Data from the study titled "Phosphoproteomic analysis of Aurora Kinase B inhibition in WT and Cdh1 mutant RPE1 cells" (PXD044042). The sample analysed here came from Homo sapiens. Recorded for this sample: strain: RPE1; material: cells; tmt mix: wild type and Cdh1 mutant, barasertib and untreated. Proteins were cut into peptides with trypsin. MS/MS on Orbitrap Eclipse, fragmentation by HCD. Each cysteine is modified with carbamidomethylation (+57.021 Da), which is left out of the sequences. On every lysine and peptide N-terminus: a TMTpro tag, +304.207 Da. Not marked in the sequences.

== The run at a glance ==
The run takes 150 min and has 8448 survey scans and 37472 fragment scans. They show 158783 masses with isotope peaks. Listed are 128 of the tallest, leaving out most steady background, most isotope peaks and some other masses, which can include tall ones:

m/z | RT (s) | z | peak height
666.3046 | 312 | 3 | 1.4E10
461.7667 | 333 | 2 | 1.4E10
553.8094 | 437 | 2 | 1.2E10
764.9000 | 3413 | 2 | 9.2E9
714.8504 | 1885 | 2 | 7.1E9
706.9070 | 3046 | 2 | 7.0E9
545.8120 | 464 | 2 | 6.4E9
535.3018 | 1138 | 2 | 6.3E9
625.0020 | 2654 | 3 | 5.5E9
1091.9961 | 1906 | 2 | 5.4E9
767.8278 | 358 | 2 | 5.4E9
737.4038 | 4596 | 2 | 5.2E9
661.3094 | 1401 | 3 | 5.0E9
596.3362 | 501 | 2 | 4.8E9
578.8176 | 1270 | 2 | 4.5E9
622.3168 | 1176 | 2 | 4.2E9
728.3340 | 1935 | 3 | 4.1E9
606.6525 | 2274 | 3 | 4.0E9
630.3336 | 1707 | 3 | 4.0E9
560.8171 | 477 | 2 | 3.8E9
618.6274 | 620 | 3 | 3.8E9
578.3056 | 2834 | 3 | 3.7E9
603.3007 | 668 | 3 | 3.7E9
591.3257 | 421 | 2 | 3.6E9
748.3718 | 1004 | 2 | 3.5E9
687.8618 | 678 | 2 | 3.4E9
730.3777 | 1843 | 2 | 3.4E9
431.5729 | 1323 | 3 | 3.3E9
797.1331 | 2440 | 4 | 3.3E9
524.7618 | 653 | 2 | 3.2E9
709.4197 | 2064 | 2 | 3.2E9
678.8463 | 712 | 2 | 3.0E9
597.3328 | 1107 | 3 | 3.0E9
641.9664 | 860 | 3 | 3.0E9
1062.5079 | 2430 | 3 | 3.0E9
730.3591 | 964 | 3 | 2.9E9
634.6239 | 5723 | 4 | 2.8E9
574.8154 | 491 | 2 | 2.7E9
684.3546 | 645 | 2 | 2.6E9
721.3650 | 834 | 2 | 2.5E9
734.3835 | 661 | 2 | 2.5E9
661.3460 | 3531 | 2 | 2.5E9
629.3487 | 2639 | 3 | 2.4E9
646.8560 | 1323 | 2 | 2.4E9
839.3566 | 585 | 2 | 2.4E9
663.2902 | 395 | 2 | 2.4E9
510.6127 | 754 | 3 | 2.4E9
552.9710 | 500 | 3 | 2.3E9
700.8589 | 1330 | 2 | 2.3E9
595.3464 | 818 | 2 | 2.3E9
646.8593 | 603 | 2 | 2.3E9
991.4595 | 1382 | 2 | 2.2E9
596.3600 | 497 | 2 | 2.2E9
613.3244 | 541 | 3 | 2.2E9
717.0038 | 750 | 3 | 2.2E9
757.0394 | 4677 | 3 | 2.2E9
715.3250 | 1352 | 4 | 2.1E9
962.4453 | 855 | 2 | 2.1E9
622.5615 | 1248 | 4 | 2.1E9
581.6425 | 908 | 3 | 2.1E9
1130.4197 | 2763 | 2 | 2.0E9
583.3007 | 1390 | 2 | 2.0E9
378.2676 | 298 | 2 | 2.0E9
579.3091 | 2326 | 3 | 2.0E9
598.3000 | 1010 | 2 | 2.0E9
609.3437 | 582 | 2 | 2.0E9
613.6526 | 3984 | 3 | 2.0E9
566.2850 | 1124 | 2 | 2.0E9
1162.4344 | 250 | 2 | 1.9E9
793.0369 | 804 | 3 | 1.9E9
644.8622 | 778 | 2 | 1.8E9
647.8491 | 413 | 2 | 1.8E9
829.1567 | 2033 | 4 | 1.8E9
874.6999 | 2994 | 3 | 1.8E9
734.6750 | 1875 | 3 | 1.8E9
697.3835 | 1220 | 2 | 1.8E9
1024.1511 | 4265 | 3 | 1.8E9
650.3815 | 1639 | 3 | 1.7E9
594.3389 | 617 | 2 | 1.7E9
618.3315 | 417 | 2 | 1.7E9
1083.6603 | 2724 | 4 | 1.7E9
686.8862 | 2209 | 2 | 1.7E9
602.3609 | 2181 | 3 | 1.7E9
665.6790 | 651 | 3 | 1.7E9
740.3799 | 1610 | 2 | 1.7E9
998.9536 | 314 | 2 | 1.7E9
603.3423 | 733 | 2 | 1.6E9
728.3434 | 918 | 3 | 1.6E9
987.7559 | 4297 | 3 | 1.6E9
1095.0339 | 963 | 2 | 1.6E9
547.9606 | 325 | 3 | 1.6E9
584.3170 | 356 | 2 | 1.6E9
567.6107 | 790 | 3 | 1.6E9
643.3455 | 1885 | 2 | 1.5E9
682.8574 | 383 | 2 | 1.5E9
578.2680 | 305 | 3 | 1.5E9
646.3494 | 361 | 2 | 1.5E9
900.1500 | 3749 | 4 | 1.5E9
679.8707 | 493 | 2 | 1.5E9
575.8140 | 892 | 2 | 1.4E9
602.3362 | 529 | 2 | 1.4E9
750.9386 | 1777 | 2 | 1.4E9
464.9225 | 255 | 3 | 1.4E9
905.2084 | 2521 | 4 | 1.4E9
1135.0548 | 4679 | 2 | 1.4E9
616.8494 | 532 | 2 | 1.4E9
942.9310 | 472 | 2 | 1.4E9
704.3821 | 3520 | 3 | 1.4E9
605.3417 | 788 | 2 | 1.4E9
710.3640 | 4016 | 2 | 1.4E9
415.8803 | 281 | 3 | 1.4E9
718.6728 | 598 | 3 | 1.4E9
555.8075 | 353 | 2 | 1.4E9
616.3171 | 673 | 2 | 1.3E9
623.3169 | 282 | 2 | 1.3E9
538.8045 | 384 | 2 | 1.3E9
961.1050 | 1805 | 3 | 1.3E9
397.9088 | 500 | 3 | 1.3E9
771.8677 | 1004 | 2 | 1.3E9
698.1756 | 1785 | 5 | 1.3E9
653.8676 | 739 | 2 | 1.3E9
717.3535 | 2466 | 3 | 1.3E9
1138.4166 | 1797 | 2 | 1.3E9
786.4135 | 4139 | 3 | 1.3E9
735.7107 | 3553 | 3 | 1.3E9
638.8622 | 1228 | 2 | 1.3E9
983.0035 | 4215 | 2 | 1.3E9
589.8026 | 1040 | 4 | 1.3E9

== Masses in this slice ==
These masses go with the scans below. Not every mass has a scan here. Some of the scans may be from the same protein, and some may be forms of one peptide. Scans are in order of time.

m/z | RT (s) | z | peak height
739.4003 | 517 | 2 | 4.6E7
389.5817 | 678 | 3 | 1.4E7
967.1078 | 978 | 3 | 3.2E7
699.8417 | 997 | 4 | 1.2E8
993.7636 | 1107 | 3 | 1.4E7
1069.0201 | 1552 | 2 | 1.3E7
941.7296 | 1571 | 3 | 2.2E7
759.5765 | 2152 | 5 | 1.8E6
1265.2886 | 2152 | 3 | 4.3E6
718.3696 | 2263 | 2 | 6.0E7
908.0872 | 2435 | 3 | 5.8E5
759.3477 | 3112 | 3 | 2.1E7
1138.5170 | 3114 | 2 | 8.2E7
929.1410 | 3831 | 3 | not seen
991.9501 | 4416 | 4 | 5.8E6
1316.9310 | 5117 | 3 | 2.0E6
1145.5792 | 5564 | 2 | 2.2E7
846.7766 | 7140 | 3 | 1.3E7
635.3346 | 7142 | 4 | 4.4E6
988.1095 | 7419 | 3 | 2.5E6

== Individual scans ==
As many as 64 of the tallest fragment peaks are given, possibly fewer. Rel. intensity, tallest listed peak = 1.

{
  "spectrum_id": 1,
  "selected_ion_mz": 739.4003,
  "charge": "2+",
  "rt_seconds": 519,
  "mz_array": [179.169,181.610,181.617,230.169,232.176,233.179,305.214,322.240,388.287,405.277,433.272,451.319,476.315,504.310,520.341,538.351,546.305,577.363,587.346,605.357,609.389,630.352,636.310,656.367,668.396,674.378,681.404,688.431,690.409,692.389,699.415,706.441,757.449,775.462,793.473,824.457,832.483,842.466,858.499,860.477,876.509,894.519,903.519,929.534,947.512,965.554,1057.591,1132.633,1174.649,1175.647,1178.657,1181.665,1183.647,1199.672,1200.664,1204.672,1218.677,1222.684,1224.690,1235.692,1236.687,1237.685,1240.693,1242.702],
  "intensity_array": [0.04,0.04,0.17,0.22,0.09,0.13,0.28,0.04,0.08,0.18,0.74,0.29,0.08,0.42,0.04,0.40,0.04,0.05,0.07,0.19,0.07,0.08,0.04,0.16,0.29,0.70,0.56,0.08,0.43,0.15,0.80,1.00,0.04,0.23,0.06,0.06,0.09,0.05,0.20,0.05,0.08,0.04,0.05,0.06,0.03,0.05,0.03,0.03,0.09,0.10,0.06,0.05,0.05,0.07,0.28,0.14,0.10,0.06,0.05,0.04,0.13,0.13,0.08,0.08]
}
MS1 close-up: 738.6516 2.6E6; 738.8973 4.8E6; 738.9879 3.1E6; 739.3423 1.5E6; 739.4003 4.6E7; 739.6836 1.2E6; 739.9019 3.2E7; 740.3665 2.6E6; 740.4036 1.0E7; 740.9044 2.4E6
Call: QATS(+79.97)PASK
Confidence: 98%
Not ruled out: none in contention
Protein: Nucleolar transcription factor 1 (UBTF, P17480)
Fragment ions:
  451.32 y1
  538.35 y2
  609.39 y3
  706.44 y4
  433.27 b1
  504.31 b2
  605.36 b3
  520.34 y2-H2O
  688.43 y4-H2O
  775.46 y5-H3PO4
  876.51 y6-H3PO4
  587.35 b3-H2O
  674.38 b4-H3PO4
  842.47 b6-H3PO4
  405.28 a1
  476.32 a2
  577.36 a3
  690.41 parent-H3PO4^2+
  305.21 cleaved tag

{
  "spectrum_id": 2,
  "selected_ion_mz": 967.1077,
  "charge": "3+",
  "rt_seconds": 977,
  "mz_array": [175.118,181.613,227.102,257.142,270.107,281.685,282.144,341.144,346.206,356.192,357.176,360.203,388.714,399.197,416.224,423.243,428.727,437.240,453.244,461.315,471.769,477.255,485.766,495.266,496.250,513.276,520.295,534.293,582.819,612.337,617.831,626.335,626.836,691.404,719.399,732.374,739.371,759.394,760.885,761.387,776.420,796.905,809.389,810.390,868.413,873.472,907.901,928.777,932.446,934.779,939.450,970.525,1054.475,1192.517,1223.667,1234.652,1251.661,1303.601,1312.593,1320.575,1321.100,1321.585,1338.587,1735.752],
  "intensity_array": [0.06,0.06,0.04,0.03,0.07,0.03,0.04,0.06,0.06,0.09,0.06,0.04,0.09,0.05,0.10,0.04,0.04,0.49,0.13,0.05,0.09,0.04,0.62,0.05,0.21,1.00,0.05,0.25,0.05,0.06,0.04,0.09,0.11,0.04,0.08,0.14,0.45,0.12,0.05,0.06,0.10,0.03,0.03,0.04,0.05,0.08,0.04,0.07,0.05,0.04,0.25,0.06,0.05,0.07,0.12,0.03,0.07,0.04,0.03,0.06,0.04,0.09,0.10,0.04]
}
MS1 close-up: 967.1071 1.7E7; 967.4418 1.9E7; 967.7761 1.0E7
Call: REEGPPPPSPDGASS(+79.97)DAEPEPPSGR
Confidence: 65%
Not ruled out: REEGPPPPSPDGAS(+79.97)SDAEPEPPSGR (prob. 30%)
Same sequence; the site is what is uncertain.
Protein: Structural maintenance of chromosomes protein 4 (SMC4, Q9NTJ3)
Fragment ions for the first candidate:
  175.12 y1
  416.22 y4
  513.28 y5
  257.14 y5^2+
  739.37 y7
  868.41 y8
  939.45 y9
  1054.48 y10
  461.32 b1
  719.40 b3
  360.20 b3^2+
  776.42 b4
  388.71 b4^2+
  873.47 b5
  437.24 b5^2+
  970.53 b6
  485.77 b6^2+
  534.29 b7^2+
  582.82 b8^2+
  1251.66 b9
  626.34 b9^2+
  732.37 b11^2+
  760.89 b12^2+
  399.20 y4-NH3
  495.27 y5-H2O
  496.25 y5-NH3
  1338.59 y14-H3PO4
  759.39 b4-NH3
  428.73 b5-NH3^2+
  477.26 b6-NH3^2+
  691.40 a3
  1223.67 a9
  227.10 internal-EP
  270.11 internal-PDG
  282.14 internal-PPS
  341.14 internal-PDGA
  626.84 b9^2+ iso1
  761.39 b12^2+ iso1

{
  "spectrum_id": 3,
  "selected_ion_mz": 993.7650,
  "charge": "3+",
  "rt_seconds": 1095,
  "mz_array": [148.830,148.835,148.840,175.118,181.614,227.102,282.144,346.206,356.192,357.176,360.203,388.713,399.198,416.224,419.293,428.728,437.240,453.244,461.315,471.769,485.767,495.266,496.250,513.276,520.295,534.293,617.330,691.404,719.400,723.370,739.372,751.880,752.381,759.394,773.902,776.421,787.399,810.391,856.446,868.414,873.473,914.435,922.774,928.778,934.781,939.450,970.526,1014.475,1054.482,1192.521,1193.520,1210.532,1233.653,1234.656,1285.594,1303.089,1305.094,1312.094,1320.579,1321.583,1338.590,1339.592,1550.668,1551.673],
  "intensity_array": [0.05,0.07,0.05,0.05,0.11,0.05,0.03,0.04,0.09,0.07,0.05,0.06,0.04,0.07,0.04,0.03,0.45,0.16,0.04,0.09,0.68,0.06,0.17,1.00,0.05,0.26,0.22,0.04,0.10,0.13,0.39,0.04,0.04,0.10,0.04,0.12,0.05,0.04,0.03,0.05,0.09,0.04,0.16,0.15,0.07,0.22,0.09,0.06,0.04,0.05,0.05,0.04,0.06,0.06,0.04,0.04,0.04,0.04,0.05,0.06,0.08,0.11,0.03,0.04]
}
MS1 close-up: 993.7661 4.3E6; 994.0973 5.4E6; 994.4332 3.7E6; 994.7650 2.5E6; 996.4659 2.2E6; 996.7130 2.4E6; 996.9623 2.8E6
Call: REEGPPPPS(+79.97)PDGASS(+79.97)DAEPEPPSGR
Confidence: 70%
Not ruled out: REEGPPPPS(+79.97)PDGAS(+79.97)SDAEPEPPSGR (prob. 30%)
Same sequence; the site is what is uncertain.
Protein: Structural maintenance of chromosomes protein 4 (SMC4, Q9NTJ3)
Fragment ions for the first candidate:
  175.12 y1
  416.22 y4
  513.28 y5
  739.37 y7
  868.41 y8
  939.45 y9
  1054.48 y10
  461.32 b1
  719.40 b3
  360.20 b3^2+
  776.42 b4
  388.71 b4^2+
  873.47 b5
  437.24 b5^2+
  970.53 b6
  485.77 b6^2+
  534.29 b7^2+
  399.20 y4-NH3
  495.27 y5-H2O
  496.25 y5-NH3
  1210.53 y12-H3PO4
  1338.59 y14-H3PO4
  1550.67 y16-H3PO4
  759.39 b4-NH3
  856.45 b5-NH3
  428.73 b5-NH3^2+
  1233.65 b9-H3PO4
  617.33 b9-H3PO4^2+
  723.37 b11-H3PO4^2+
  751.88 b12-H3PO4^2+
  787.40 b13-H3PO4^2+
  691.40 a3
  227.10 internal-EP
  282.14 internal-PPS
  752.38 b12-H3PO4^2+ iso1
  1234.66 b9-H3PO4 iso1
  1339.59 y14-H3PO4 iso1
  1551.67 y16-H3PO4 iso1

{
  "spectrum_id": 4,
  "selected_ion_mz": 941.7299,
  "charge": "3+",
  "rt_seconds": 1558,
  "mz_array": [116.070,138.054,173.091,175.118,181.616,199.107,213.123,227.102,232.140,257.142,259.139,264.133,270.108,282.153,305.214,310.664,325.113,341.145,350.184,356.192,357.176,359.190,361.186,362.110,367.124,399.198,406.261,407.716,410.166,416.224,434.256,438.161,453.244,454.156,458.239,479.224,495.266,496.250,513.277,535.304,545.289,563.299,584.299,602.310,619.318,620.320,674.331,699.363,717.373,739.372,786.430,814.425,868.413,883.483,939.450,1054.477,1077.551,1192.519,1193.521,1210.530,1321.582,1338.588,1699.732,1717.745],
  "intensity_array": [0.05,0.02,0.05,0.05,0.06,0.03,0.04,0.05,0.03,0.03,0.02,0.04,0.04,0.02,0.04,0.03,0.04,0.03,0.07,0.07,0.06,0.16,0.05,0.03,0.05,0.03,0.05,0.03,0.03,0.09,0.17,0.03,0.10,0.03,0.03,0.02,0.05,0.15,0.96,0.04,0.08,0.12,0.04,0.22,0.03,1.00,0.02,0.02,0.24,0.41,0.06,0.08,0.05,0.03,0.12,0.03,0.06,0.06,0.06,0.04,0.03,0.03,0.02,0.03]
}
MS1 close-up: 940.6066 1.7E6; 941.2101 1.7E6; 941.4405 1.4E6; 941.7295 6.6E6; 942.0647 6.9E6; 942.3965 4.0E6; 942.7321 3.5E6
Call: EEGPPPPS(+79.97)PDGASS(+79.97)DAEPEPPSGR
Confidence: 55%
Not ruled out: EEGPPPPS(+79.97)PDGAS(+79.97)SDAEPEPPSGR (prob. 40%)
Same sequence; the site is what is uncertain.
Protein: Structural maintenance of chromosomes protein 4 (SMC4, Q9NTJ3)
Fragment ions for the first candidate:
  175.12 y1
  232.14 y2
  416.22 y4
  513.28 y5
  257.14 y5^2+
  739.37 y7
  868.41 y8
  939.45 y9
  1054.48 y10
  434.26 b1
  563.30 b2
  620.32 b3
  717.37 b4
  814.43 b5
  399.20 y4-NH3
  495.27 y5-H2O
  496.25 y5-NH3
  361.19 y7-H2O^2+
  1210.53 y12-H3PO4
  1338.59 y14-H3PO4
  545.29 b2-H2O
  602.31 b3-H2O
  699.36 b4-H2O
  1077.55 b8-H3PO4
  406.26 a1
  535.30 a2
  786.43 a5
  199.11 internal-EP-CO
  227.10 internal-EP
  270.11 internal-PDG
  341.15 internal-PDGA
  362.11 internal-PPS(+79.97)
  305.21 cleaved tag

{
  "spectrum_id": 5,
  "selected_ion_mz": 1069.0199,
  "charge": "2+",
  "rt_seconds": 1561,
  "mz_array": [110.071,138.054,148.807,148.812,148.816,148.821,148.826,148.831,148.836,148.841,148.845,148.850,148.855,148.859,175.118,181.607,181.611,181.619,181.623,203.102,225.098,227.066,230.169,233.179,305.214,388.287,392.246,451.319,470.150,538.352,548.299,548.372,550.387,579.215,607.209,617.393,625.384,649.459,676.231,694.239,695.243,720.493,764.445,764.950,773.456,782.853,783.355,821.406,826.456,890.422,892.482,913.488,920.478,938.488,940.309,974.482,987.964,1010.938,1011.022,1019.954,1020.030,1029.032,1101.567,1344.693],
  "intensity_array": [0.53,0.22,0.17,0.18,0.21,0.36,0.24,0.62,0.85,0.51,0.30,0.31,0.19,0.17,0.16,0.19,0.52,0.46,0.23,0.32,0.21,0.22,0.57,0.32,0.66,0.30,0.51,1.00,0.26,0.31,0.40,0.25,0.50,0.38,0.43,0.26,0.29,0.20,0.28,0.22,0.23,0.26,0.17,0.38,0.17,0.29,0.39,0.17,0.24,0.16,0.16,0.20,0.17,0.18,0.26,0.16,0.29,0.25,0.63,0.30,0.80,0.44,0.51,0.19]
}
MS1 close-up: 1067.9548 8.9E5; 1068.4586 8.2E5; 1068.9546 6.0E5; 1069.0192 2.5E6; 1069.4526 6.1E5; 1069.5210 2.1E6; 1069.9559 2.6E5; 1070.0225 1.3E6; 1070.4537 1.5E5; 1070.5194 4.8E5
Call: SSS(+79.97)FGSVSTSSNSSK
Confidence: 70%
Not ruled out: SS(+79.97)SFGSVSTSSNSSK (prob. 25%)
Same sequence; the site is what is uncertain.
Protein: Sorting nexin-16 (SNX16, P57768)
Fragment ions for the first candidate:
  451.32 y1
  538.35 y2
  625.38 y3
  826.46 y5
  913.49 y6
  1101.57 y8
  1344.69 y11
  392.25 b1
  548.30 b3-H3PO4
  938.49 b7-H3PO4
  1020.03 parent-H3PO4^2+
  305.21 cleaved tag

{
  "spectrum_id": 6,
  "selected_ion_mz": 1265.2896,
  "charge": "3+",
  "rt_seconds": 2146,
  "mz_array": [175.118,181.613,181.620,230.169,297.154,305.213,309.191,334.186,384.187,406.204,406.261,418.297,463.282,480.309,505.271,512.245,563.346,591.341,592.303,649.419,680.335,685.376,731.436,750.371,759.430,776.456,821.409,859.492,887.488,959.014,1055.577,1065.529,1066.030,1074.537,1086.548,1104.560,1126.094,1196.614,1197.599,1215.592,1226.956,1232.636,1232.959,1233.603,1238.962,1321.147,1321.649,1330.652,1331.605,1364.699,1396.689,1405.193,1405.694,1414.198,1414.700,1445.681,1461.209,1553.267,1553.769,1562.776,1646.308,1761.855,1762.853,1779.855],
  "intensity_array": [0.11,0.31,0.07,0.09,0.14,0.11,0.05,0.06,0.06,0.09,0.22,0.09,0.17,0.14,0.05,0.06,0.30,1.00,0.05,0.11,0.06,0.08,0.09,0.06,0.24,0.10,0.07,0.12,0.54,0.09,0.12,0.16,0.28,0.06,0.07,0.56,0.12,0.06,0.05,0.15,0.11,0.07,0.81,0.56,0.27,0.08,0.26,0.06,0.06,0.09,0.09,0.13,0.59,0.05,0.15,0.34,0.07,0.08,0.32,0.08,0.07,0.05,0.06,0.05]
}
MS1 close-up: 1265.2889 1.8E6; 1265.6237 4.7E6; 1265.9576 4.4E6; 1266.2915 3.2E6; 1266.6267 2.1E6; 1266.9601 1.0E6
Call: TGQPAQPAPSAQQPPRPPAS(+79.97)PDEPSVAASSVGSSR
Confidence: 98%
Not ruled out: none in contention
Protein: Microtubule cross-linking factor 2 (MTCL2, O94964)
Fragment ions:
  175.12 y1
  406.20 y4
  505.27 y5
  592.30 y6
  750.37 y8
  821.41 y9
  1104.56 y12
  1233.60 y13
  1445.68 y15
  406.26 b1
  463.28 b2
  591.34 b3
  759.43 b5
  887.49 b6
  1055.58 b8
  959.01 b16^2+
  1086.55 y12-H2O
  1215.59 y13-H2O
  1331.61 y14-NH3
  1779.86 y19-H3PO4
  1065.53 y22-H3PO4^2+
  1321.15 y27-H3PO4^2+
  1405.19 y29-H3PO4^2+
  1553.27 y32-H3PO4^2+
  1126.09 b20-H3PO4^2+
  563.35 a3
  731.44 a5
  859.49 a6
  1232.64 parent-H3PO4^3+
  297.15 internal-QPA
  384.19 internal-PSAQ
  512.25 internal-PSAQQ
  305.21 cleaved tag
  1066.03 y22-H3PO4^2+ iso1

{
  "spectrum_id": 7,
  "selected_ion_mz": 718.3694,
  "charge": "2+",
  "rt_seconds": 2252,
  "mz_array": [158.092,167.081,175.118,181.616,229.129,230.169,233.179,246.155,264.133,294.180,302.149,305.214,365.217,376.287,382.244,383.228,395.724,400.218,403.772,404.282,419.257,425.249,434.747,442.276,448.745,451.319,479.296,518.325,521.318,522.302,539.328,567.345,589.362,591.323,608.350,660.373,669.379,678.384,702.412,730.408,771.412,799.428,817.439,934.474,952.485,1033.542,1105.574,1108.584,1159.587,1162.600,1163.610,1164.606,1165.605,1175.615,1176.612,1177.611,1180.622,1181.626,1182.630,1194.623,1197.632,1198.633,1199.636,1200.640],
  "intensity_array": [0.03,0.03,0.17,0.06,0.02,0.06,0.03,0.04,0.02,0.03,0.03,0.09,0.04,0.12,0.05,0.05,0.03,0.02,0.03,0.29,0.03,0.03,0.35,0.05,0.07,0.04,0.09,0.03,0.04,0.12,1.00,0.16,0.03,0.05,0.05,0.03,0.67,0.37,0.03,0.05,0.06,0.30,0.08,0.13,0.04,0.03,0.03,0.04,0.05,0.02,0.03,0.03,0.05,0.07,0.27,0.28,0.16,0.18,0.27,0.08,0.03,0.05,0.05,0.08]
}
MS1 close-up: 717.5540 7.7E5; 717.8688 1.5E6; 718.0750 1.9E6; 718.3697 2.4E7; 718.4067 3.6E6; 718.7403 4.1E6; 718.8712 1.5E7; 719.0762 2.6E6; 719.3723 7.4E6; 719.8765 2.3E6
Call: VYYS(+79.97)PPVAR
Confidence: 99%
Not ruled out: none in contention
Protein: Microtubule cross-linking factor 2 (MTCL2, O94964)
Fragment ions:
  175.12 y1
  246.16 y2
  442.28 y4
  539.33 y5
  404.28 b1
  567.35 b2
  730.41 b3
  158.09 y1-NH3
  229.13 y2-NH3
  425.25 y4-NH3
  522.30 y5-NH3
  608.35 y6-H3PO4
  771.41 y7-H3PO4
  934.47 y8-H3PO4
  799.43 b4-H3PO4
  376.29 a1
  702.41 a3
  669.38 parent-H3PO4^2+
  294.18 internal-PPV
  365.22 internal-PPVA
  305.21 cleaved tag

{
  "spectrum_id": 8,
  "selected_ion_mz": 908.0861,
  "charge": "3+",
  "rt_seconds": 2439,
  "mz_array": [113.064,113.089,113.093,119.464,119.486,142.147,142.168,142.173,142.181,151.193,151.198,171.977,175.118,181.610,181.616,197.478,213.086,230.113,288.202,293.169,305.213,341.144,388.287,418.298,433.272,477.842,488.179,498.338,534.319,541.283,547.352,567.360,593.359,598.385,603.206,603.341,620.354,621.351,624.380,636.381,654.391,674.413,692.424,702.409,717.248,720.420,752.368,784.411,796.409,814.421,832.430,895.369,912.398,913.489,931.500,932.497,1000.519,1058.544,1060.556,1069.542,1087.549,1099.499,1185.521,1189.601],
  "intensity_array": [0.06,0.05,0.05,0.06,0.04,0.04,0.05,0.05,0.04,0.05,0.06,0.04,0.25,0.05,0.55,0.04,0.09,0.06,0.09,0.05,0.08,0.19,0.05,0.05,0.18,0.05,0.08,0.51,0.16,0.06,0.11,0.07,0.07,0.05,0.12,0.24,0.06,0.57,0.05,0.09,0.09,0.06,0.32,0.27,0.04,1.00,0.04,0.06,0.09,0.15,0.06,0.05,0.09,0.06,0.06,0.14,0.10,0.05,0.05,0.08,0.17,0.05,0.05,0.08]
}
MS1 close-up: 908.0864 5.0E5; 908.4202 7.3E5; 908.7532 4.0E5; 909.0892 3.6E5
Call: QTSVPDQM(+15.99)DNTSSVCSS(+79.97)PLIR
Confidence: 98%
Not ruled out: none in contention
Protein: Sorting nexin-16 (SNX16, P57768)
Fragment ions:
  175.12 y1
  288.20 y2
  498.34 y4
  752.37 y6
  912.40 y7
  1185.52 y10
  433.27 b1
  534.32 b2
  621.35 b3
  720.42 b4
  932.50 b6
  1060.56 b7
  567.36 y5-H3PO4
  654.39 y6-H3PO4
  814.42 y7-H3PO4
  895.37 y7-NH3
  913.49 y8-H3PO4
  1000.52 y9-H3PO4
  1087.55 y10-H3PO4
  603.34 b3-H2O
  702.41 b4-H2O
  593.36 a3
  692.42 a4
  213.09 internal-PD
  341.14 internal-PDQ
  488.18 internal-PDQM(+15.99)
  603.21 internal-PDQM(+15.99)D
  717.25 internal-PDQM(+15.99)DN
  305.21 cleaved tag

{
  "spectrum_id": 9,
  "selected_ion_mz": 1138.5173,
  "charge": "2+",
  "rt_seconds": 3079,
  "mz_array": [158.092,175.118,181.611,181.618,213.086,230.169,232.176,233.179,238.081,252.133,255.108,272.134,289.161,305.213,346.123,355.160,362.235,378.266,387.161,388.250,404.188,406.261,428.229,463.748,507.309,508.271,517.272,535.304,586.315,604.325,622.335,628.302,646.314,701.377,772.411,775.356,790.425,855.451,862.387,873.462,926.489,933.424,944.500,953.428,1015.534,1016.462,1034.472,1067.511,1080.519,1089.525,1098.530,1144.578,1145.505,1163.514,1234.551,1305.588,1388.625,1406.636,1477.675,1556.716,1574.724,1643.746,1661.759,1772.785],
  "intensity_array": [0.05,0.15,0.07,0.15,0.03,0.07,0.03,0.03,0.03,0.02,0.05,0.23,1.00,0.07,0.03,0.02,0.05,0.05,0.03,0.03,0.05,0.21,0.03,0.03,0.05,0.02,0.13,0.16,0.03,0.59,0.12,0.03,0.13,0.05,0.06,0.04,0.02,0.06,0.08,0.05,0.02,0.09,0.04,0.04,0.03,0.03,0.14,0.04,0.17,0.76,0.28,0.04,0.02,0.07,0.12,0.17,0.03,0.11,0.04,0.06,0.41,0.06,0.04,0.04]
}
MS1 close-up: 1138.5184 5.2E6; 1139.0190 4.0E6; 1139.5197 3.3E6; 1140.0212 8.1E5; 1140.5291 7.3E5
Call: TES(+79.97)PATAAETASEELDNR
Confidence: 99%
Not ruled out: none in contention
Protein: Structural maintenance of chromosomes protein 4 (SMC4, Q9NTJ3)
Fragment ions:
  175.12 y1
  289.16 y2
  404.19 y3
  517.27 y4
  646.31 y5
  775.36 y6
  862.39 y7
  933.42 y8
  1034.47 y9
  1163.51 y10
  1234.55 y11
  1305.59 y12
  1406.64 y13
  1477.68 y14
  1574.72 y15
  406.26 b1
  535.30 b2
  158.09 y1-NH3
  272.13 y2-NH3
  387.16 y3-NH3
  628.30 y5-H2O
  1016.46 y9-H2O
  1145.51 y10-H2O
  1388.63 y13-H2O
  1556.72 y15-H2O
  1643.75 y16-H3PO4
  1772.79 y17-H3PO4
  604.33 b3-H3PO4
  701.38 b4-H3PO4
  772.41 b5-H3PO4
  873.46 b6-H3PO4
  953.43 b6-H2O
  944.50 b7-H3PO4
  1015.53 b8-H3PO4
  1144.58 b9-H3PO4
  378.27 a1
  507.31 a2
  1089.53 parent-H3PO4^2+
  346.12 internal-SEE
  305.21 cleaved tag

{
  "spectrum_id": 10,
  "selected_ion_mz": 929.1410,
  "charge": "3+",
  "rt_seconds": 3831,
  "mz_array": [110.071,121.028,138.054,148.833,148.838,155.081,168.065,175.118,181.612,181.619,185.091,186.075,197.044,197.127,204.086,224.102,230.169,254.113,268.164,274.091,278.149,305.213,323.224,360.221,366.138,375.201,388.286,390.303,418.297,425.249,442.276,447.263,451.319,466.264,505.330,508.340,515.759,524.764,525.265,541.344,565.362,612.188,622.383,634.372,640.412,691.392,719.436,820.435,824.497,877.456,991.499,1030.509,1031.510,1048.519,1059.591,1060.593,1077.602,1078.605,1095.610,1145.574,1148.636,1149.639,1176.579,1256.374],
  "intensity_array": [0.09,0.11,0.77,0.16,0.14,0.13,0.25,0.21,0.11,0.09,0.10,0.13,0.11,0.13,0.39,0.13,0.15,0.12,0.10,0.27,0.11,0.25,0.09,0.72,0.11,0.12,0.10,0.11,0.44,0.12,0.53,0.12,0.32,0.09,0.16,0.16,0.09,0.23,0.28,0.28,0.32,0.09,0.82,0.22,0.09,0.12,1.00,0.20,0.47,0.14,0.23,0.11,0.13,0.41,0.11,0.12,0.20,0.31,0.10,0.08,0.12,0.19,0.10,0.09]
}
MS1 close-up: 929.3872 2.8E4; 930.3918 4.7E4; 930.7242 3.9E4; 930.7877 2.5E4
Call: LSEGEGNGPPPTVAPS(+79.97)SPSVVPVAR
Confidence: 60%
Not ruled out: LSEGEGNGPPPT(+79.97)VAPSSPSVVPVAR (prob. 20%); LSEGEGNGPPPTVAPSS(+79.97)PSVVPVAR (prob. 15%)
Same sequence; the site is what is uncertain.
Protein: TBC1 domain family member 2B (TBC1D2B, Q9UPU7)
Fragment ions for the first candidate:
  175.12 y1
  442.28 y4
  541.34 y5
  640.41 y6
  824.50 y8
  418.30 b1
  505.33 b2
  634.37 b3
  691.39 b4
  820.44 b5
  877.46 b6
  991.50 b7
  1048.52 b8
  1145.57 b9
  425.25 y4-NH3
  447.26 y9-H2O^2+
  1077.60 y11-H3PO4
  1148.64 y12-H3PO4
  1030.51 b8-H2O
  390.30 a1
  268.16 internal-VAP
  466.26 internal-PPTVA
  305.21 cleaved tag
  1031.51 b8-H2O iso1

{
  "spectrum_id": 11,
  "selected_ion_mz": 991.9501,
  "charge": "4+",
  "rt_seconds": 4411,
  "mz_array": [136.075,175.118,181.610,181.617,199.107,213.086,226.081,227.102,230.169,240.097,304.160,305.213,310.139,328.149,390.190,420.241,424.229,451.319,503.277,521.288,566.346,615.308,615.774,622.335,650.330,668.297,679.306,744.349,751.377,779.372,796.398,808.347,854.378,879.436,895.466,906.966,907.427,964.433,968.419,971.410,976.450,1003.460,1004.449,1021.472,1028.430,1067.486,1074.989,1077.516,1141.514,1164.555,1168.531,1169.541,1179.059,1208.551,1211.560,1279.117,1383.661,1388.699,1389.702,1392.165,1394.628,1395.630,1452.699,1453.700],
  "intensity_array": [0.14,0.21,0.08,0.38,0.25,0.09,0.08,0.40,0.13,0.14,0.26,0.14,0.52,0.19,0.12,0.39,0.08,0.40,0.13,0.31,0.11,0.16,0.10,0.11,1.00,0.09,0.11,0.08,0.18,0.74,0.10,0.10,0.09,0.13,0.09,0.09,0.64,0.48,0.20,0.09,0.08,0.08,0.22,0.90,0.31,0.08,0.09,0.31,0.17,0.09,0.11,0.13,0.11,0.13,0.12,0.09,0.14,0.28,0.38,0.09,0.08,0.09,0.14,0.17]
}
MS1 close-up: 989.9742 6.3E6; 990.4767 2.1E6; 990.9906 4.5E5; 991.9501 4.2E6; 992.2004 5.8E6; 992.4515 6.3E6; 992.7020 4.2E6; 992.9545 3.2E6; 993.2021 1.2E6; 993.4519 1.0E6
Call: DTEEQNPETVNWEDRPST(+79.97)PTILGYEVM(+15.99)EER
Confidence: 45%
Not ruled out: DTEEQNPET(+79.97)VNWEDRPSTPTILGYEVM(+15.99)EER (prob. 25%); DTEEQNPETVNWEDRPS(+79.97)TPTILGYEVM(+15.99)EER (prob. 20%)
Same sequence; the site is what is uncertain.
Protein: Sorting nexin-16 (SNX16, P57768)
Fragment ions for the first candidate:
  175.12 y1
  304.16 y2
  679.31 y5
  808.35 y6
  971.41 y7
  1028.43 y8
  1141.51 y9
  1452.70 y12
  420.24 b1
  521.29 b2
  650.33 b3
  779.37 b4
  907.43 b5
  1021.47 b6
  615.31 y5-CH4SO
  744.35 y6-CH4SO
  964.43 y8-CH4SO
  1077.52 y9-CH4SO
  1388.70 y12-CH4SO
  503.28 b2-H2O
  1003.46 b6-H2O
  1004.45 b6-NH3
  622.34 a3
  751.38 a4
  879.44 a5
  199.11 internal-PT
  227.10 internal-PE
  310.14 internal-PET-H2O
  328.15 internal-PET
  136.08 imm(Y)
  305.21 cleaved tag
  1389.70 y12-CH4SO iso1
  1453.70 y12 iso1

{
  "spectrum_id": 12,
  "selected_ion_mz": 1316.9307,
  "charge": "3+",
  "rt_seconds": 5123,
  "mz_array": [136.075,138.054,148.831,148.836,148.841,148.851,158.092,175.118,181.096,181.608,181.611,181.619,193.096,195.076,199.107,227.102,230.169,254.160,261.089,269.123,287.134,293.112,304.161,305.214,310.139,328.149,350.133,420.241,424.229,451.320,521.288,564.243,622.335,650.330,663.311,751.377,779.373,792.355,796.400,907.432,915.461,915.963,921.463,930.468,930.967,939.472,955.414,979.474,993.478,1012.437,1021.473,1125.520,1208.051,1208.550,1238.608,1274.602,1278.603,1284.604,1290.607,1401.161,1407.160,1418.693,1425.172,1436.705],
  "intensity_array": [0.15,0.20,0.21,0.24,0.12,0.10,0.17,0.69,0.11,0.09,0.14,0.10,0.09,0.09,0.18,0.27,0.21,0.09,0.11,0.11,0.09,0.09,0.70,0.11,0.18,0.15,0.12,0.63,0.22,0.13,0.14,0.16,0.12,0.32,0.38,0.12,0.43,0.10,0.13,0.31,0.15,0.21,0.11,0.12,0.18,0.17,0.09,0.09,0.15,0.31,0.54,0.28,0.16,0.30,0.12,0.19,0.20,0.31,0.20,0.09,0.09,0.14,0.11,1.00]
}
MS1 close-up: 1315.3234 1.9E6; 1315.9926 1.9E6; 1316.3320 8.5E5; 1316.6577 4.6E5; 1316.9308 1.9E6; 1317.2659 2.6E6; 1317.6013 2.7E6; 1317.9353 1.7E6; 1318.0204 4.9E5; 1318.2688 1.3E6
Call: DTEEQNPETVNWEDRPST(+79.97)PTILGYEVMEER
Confidence: 75%
Not ruled out: DTEEQNPET(+79.97)VNWEDRPSTPTILGYEVMEER (prob. 15%); DTEEQNPETVNWEDRPS(+79.97)TPTILGYEVMEER (prob. 10%)
Same sequence; the site is what is uncertain.
Protein: Sorting nexin-16 (SNX16, P57768)
Fragment ions for the first candidate:
  175.12 y1
  304.16 y2
  564.24 y4
  663.31 y5
  792.36 y6
  955.41 y7
  1012.44 y8
  1125.52 y9
  1238.61 y10
  1436.71 y12
  420.24 b1
  521.29 b2
  650.33 b3
  779.37 b4
  907.43 b5
  1021.47 b6
  158.09 y1-NH3
  287.13 y2-NH3
  1418.69 y12-H2O
  930.47 y16-H3PO4^2+
  1208.05 b18-H3PO4^2+
  622.34 a3
  751.38 a4
  993.48 a6
  181.10 internal-PT-H2O
  199.11 internal-PT
  227.10 internal-PE
  254.16 internal-RP
  261.09 internal-ME
  293.11 internal-YE
  310.14 internal-PET-H2O
  328.15 internal-PET
  350.13 internal-GYE
  136.08 imm(Y)
  305.21 cleaved tag
  930.97 y16-H3PO4^2+ iso1
  1208.55 b18-H3PO4^2+ iso1

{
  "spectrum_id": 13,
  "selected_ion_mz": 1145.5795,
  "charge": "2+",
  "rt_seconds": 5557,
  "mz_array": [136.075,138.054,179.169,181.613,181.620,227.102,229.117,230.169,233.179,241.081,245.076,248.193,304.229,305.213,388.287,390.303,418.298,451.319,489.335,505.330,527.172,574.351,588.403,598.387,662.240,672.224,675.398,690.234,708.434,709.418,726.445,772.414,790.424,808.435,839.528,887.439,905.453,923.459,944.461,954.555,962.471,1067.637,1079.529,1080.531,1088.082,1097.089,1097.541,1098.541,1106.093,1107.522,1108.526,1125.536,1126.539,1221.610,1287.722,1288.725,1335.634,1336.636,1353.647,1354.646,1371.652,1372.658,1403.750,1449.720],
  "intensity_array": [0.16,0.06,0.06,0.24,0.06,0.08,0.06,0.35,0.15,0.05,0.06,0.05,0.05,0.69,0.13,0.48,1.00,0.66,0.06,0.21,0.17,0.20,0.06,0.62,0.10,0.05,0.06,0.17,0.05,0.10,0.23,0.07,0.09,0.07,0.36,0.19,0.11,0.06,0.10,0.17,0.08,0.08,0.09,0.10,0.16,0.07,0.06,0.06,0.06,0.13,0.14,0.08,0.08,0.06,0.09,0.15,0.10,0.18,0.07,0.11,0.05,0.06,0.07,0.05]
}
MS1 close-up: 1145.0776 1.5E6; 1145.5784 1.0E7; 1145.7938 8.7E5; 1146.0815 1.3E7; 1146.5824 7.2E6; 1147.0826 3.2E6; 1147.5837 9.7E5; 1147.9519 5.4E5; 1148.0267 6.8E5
Call: LSS(+79.97)TDDGYIDLQFK
Confidence: 65%
Not ruled out: LSST(+79.97)DDGYIDLQFK (prob. 30%)
Same sequence; the site is what is uncertain.
Protein: Transmembrane protein 230 (TMEM230, Q96A57)
Fragment ions for the first candidate:
  451.32 y1
  598.39 y2
  726.45 y3
  839.53 y4
  954.56 y5
  1067.64 y6
  1287.72 y8
  418.30 b1
  505.33 b2
  708.43 y3-H2O
  709.42 y3-NH3
  574.35 b3-H3PO4
  675.40 b4-H3PO4
  790.42 b5-H3PO4
  905.45 b6-H3PO4
  962.47 b7-H3PO4
  1125.54 b8-H3PO4
  1353.65 b10-H3PO4
  390.30 a1
  229.12 internal-ID
  136.08 imm(Y)
  305.21 cleaved tag
  1126.54 b8-H3PO4 iso1
  1354.65 b10-H3PO4 iso1

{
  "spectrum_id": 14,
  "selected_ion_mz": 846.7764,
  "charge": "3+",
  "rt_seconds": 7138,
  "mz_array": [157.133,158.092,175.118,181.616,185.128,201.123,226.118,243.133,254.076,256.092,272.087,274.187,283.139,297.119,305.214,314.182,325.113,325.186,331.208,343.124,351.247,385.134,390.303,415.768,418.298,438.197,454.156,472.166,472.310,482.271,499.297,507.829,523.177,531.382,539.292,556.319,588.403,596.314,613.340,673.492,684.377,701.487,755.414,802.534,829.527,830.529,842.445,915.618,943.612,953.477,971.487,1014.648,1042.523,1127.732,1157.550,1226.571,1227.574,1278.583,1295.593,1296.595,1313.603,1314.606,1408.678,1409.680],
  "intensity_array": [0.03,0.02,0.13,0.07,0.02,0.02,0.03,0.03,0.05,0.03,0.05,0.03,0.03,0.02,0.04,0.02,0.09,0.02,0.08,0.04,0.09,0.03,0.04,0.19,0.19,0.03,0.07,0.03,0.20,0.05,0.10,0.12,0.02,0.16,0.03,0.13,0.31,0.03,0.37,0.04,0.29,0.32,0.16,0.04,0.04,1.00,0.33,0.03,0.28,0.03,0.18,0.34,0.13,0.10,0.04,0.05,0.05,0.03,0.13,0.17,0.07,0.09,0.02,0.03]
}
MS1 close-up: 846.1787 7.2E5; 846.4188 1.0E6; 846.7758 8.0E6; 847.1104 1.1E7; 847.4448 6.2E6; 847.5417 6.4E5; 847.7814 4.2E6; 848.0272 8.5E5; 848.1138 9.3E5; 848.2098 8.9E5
Call: LLGLELALSS(+79.97)DAESAAGGPAGVR
Confidence: 80%
Not ruled out: LLGLELALS(+79.97)SDAESAAGGPAGVR (prob. 20%)
Same sequence; the site is what is uncertain.
Protein: Microtubule cross-linking factor 2 (MTCL2, O94964)
Fragment ions for the first candidate:
  175.12 y1
  274.19 y2
  331.21 y3
  499.30 y5
  556.32 y6
  613.34 y7
  684.38 y8
  755.41 y9
  842.45 y10
  971.49 y11
  1042.52 y12
  1157.55 y13
  418.30 b1
  531.38 b2
  588.40 b3
  701.49 b4
  830.53 b5
  943.61 b6
  1014.65 b7
  1127.73 b8
  158.09 y1-NH3
  314.18 y3-NH3
  482.27 y5-NH3
  539.29 y6-NH3
  596.31 y7-NH3
  953.48 y11-H2O
  1226.57 y14-H3PO4
  1313.60 y15-H3PO4
  390.30 a1
  673.49 a4
  802.53 a5
  915.62 a6
  157.13 internal-LA-CO
  185.13 internal-LA
  201.12 internal-LS
  226.12 internal-GPA
  243.13 internal-LE
  283.14 internal-AGGP
  325.19 internal-PAGV
  305.21 cleaved tag
  1227.57 y14-H3PO4 iso1
  1314.61 y15-H3PO4 iso1

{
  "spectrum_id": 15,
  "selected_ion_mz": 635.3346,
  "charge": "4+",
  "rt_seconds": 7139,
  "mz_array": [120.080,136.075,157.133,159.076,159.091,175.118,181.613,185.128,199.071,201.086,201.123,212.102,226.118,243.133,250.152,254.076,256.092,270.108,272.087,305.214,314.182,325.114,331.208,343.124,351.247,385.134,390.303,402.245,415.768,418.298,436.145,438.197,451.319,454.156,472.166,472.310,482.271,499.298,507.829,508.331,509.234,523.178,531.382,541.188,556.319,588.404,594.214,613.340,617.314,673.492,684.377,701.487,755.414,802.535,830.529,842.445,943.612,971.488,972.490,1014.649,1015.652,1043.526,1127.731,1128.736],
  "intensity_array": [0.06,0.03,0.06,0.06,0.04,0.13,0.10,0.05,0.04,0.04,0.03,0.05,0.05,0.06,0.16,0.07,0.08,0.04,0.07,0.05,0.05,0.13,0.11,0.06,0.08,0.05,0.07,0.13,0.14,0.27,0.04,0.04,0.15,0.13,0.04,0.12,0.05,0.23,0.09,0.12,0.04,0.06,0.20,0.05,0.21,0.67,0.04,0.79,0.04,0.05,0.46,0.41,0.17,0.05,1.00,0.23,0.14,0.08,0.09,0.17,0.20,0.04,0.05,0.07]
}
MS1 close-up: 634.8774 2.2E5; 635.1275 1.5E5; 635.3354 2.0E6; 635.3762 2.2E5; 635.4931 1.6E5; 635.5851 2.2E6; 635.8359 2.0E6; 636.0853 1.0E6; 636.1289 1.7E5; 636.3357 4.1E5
Call: LLGLELALSS(+79.97)DAESAAGGPAGVR
Confidence: 55%
Not ruled out: LLGLELALS(+79.97)SDAESAAGGPAGVR (prob. 45%)
Same sequence; the site is what is uncertain.
Protein: Microtubule cross-linking factor 2 (MTCL2, O94964)
Fragment ions for the first candidate:
  175.12 y1
  331.21 y3
  402.25 y4
  499.30 y5
  250.15 y5^2+
  556.32 y6
  613.34 y7
  684.38 y8
  755.41 y9
  842.45 y10
  971.49 y11
  418.30 b1
  531.38 b2
  588.40 b3
  701.49 b4
  830.53 b5
  943.61 b6
  1014.65 b7
  1127.73 b8
  314.18 y3-NH3
  482.27 y5-NH3
  390.30 a1
  673.49 a4
  802.54 a5
  157.13 internal-LA-CO
  159.08 internal-SA
  185.13 internal-LA
  201.09 internal-AE
  201.12 internal-LS
  212.10 internal-GGP
  226.12 internal-GPA
  243.13 internal-LE
  305.21 cleaved tag
  972.49 y11 iso1
  1015.65 b7 iso1

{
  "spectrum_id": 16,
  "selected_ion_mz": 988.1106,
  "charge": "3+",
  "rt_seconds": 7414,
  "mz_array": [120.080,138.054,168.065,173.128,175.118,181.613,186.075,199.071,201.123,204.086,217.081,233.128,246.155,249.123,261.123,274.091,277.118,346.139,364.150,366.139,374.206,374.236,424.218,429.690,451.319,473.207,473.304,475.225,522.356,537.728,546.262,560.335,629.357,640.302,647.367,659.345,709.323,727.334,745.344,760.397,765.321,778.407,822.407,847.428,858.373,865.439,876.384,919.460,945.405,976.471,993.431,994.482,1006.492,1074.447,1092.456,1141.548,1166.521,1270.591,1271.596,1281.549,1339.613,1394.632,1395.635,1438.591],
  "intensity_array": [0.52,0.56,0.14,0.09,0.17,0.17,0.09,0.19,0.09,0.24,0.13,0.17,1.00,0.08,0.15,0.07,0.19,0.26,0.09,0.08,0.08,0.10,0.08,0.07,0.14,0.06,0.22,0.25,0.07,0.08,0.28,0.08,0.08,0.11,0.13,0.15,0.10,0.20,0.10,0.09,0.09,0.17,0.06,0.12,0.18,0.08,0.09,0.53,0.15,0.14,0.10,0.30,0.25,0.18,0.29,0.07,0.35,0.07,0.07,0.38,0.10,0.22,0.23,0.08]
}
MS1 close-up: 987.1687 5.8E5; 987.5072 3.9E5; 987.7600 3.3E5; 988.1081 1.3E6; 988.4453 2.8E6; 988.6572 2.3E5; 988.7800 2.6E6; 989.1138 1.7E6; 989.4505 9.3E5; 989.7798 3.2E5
Call: S(+79.97)VSSMSEFESLLDCSPYLAGGDAR
Confidence: 90%
Not ruled out: SVS(+79.97)SMSEFESLLDCSPYLAGGDAR (prob. 5%)
Same sequence; the site is what is uncertain.
Protein: Microtubule cross-linking factor 2 (MTCL2, O94964)
Fragment ions for the first candidate:
  175.12 y1
  246.16 y2
  475.23 y5
  546.26 y6
  659.35 y7
  822.41 y8
  919.46 y9
  1006.49 y10
  1166.52 y11
  1281.55 y12
  1394.63 y13
  745.34 b4
  876.38 b5
  1092.46 b7
  473.30 b2-H3PO4
  560.34 b3-H3PO4
  640.30 b3-H2O
  647.37 b4-H3PO4
  727.33 b4-H2O
  778.41 b5-H3PO4
  858.37 b5-H2O
  865.44 b6-H3PO4
  945.41 b6-H2O
  994.48 b7-H3PO4
  1074.45 b7-H2O
  1141.55 b8-H3PO4
  1270.59 b9-H3PO4
  173.13 internal-SL-CO
  199.07 internal-SE-H2O
  201.12 internal-SL
  217.08 internal-SE
  233.13 internal-PY-CO
  249.12 internal-EF-CO
  261.12 internal-PY
  277.12 internal-EF
  346.14 internal-SEF-H2O
  364.15 internal-SEF
  374.21 internal-PYL
  120.08 imm(F)
  1271.60 b9-H3PO4 iso1
  1395.64 y13 iso1

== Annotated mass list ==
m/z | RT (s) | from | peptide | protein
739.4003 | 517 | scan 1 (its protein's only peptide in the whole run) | QATS(+79.97)PASK | UBTF (rests on one peptide)
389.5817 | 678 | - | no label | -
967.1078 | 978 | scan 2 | REEGPPPPSPDGASS(+79.97)DAEPEPPSGR (site uncertain) | SMC4
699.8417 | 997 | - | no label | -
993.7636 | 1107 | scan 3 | REEGPPPPS(+79.97)PDGASS(+79.97)DAEPEPPSGR (site uncertain) | SMC4
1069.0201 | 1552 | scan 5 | SSS(+79.97)FGSVSTSSNSSK (site uncertain) | SNX16
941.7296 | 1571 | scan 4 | EEGPPPPS(+79.97)PDGASS(+79.97)DAEPEPPSGR (site uncertain) | SMC4
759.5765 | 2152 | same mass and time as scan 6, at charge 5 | TGQPAQPAPSAQQPPRPPAS(+79.97)PDEPSVAASSVGSSR | MTCL2
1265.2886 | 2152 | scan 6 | TGQPAQPAPSAQQPPRPPAS(+79.97)PDEPSVAASSVGSSR | MTCL2
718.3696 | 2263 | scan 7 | VYYS(+79.97)PPVAR | MTCL2
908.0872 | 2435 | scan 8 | QTSVPDQM(+15.99)DNTSSVCSS(+79.97)PLIR | SNX16
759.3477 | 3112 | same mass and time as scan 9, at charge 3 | TES(+79.97)PATAAETASEELDNR | SMC4
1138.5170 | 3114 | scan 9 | TES(+79.97)PATAAETASEELDNR | SMC4
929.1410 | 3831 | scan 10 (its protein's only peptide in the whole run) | LSEGEGNGPPPTVAPS(+79.97)SPSVVPVAR (site uncertain) | TBC1D2B (rests on one peptide)
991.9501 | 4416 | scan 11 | DTEEQNPETVNWEDRPST(+79.97)PTILGYEVM(+15.99)EER (site uncertain) | SNX16
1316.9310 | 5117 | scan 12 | DTEEQNPETVNWEDRPST(+79.97)PTILGYEVMEER (site uncertain) | SNX16
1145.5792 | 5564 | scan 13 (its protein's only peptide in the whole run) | LSS(+79.97)TDDGYIDLQFK (site uncertain) | TMEM230 (rests on one peptide)
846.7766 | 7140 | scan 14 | LLGLELALSS(+79.97)DAESAAGGPAGVR (site uncertain) | MTCL2
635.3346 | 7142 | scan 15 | LLGLELALSS(+79.97)DAESAAGGPAGVR (site uncertain) | MTCL2
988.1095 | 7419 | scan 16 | S(+79.97)VSSMSEFESLLDCSPYLAGGDAR (site uncertain) | MTCL2

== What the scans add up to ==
- Scans 2, 3, 4 and 9: 3 peptides of Structural maintenance of chromosomes protein 4 (SMC4, Q9NTJ3). These scans cover residues 14-56 of its 1288 residues.
- Scans 5, 8, 11 and 12: 3 peptides of Sorting nexin-16 (SNX16, P57768). These scans cover residues 27-41, 54-74 and 92-121 of its 344 residues.
- Scans 6, 7, 14, 15 and 16: 4 peptides of Microtubule cross-linking factor 2 (MTCL2, O94964). These scans cover residues 133-190, 1164-1187 and 1252-1260 of its 1661 residues.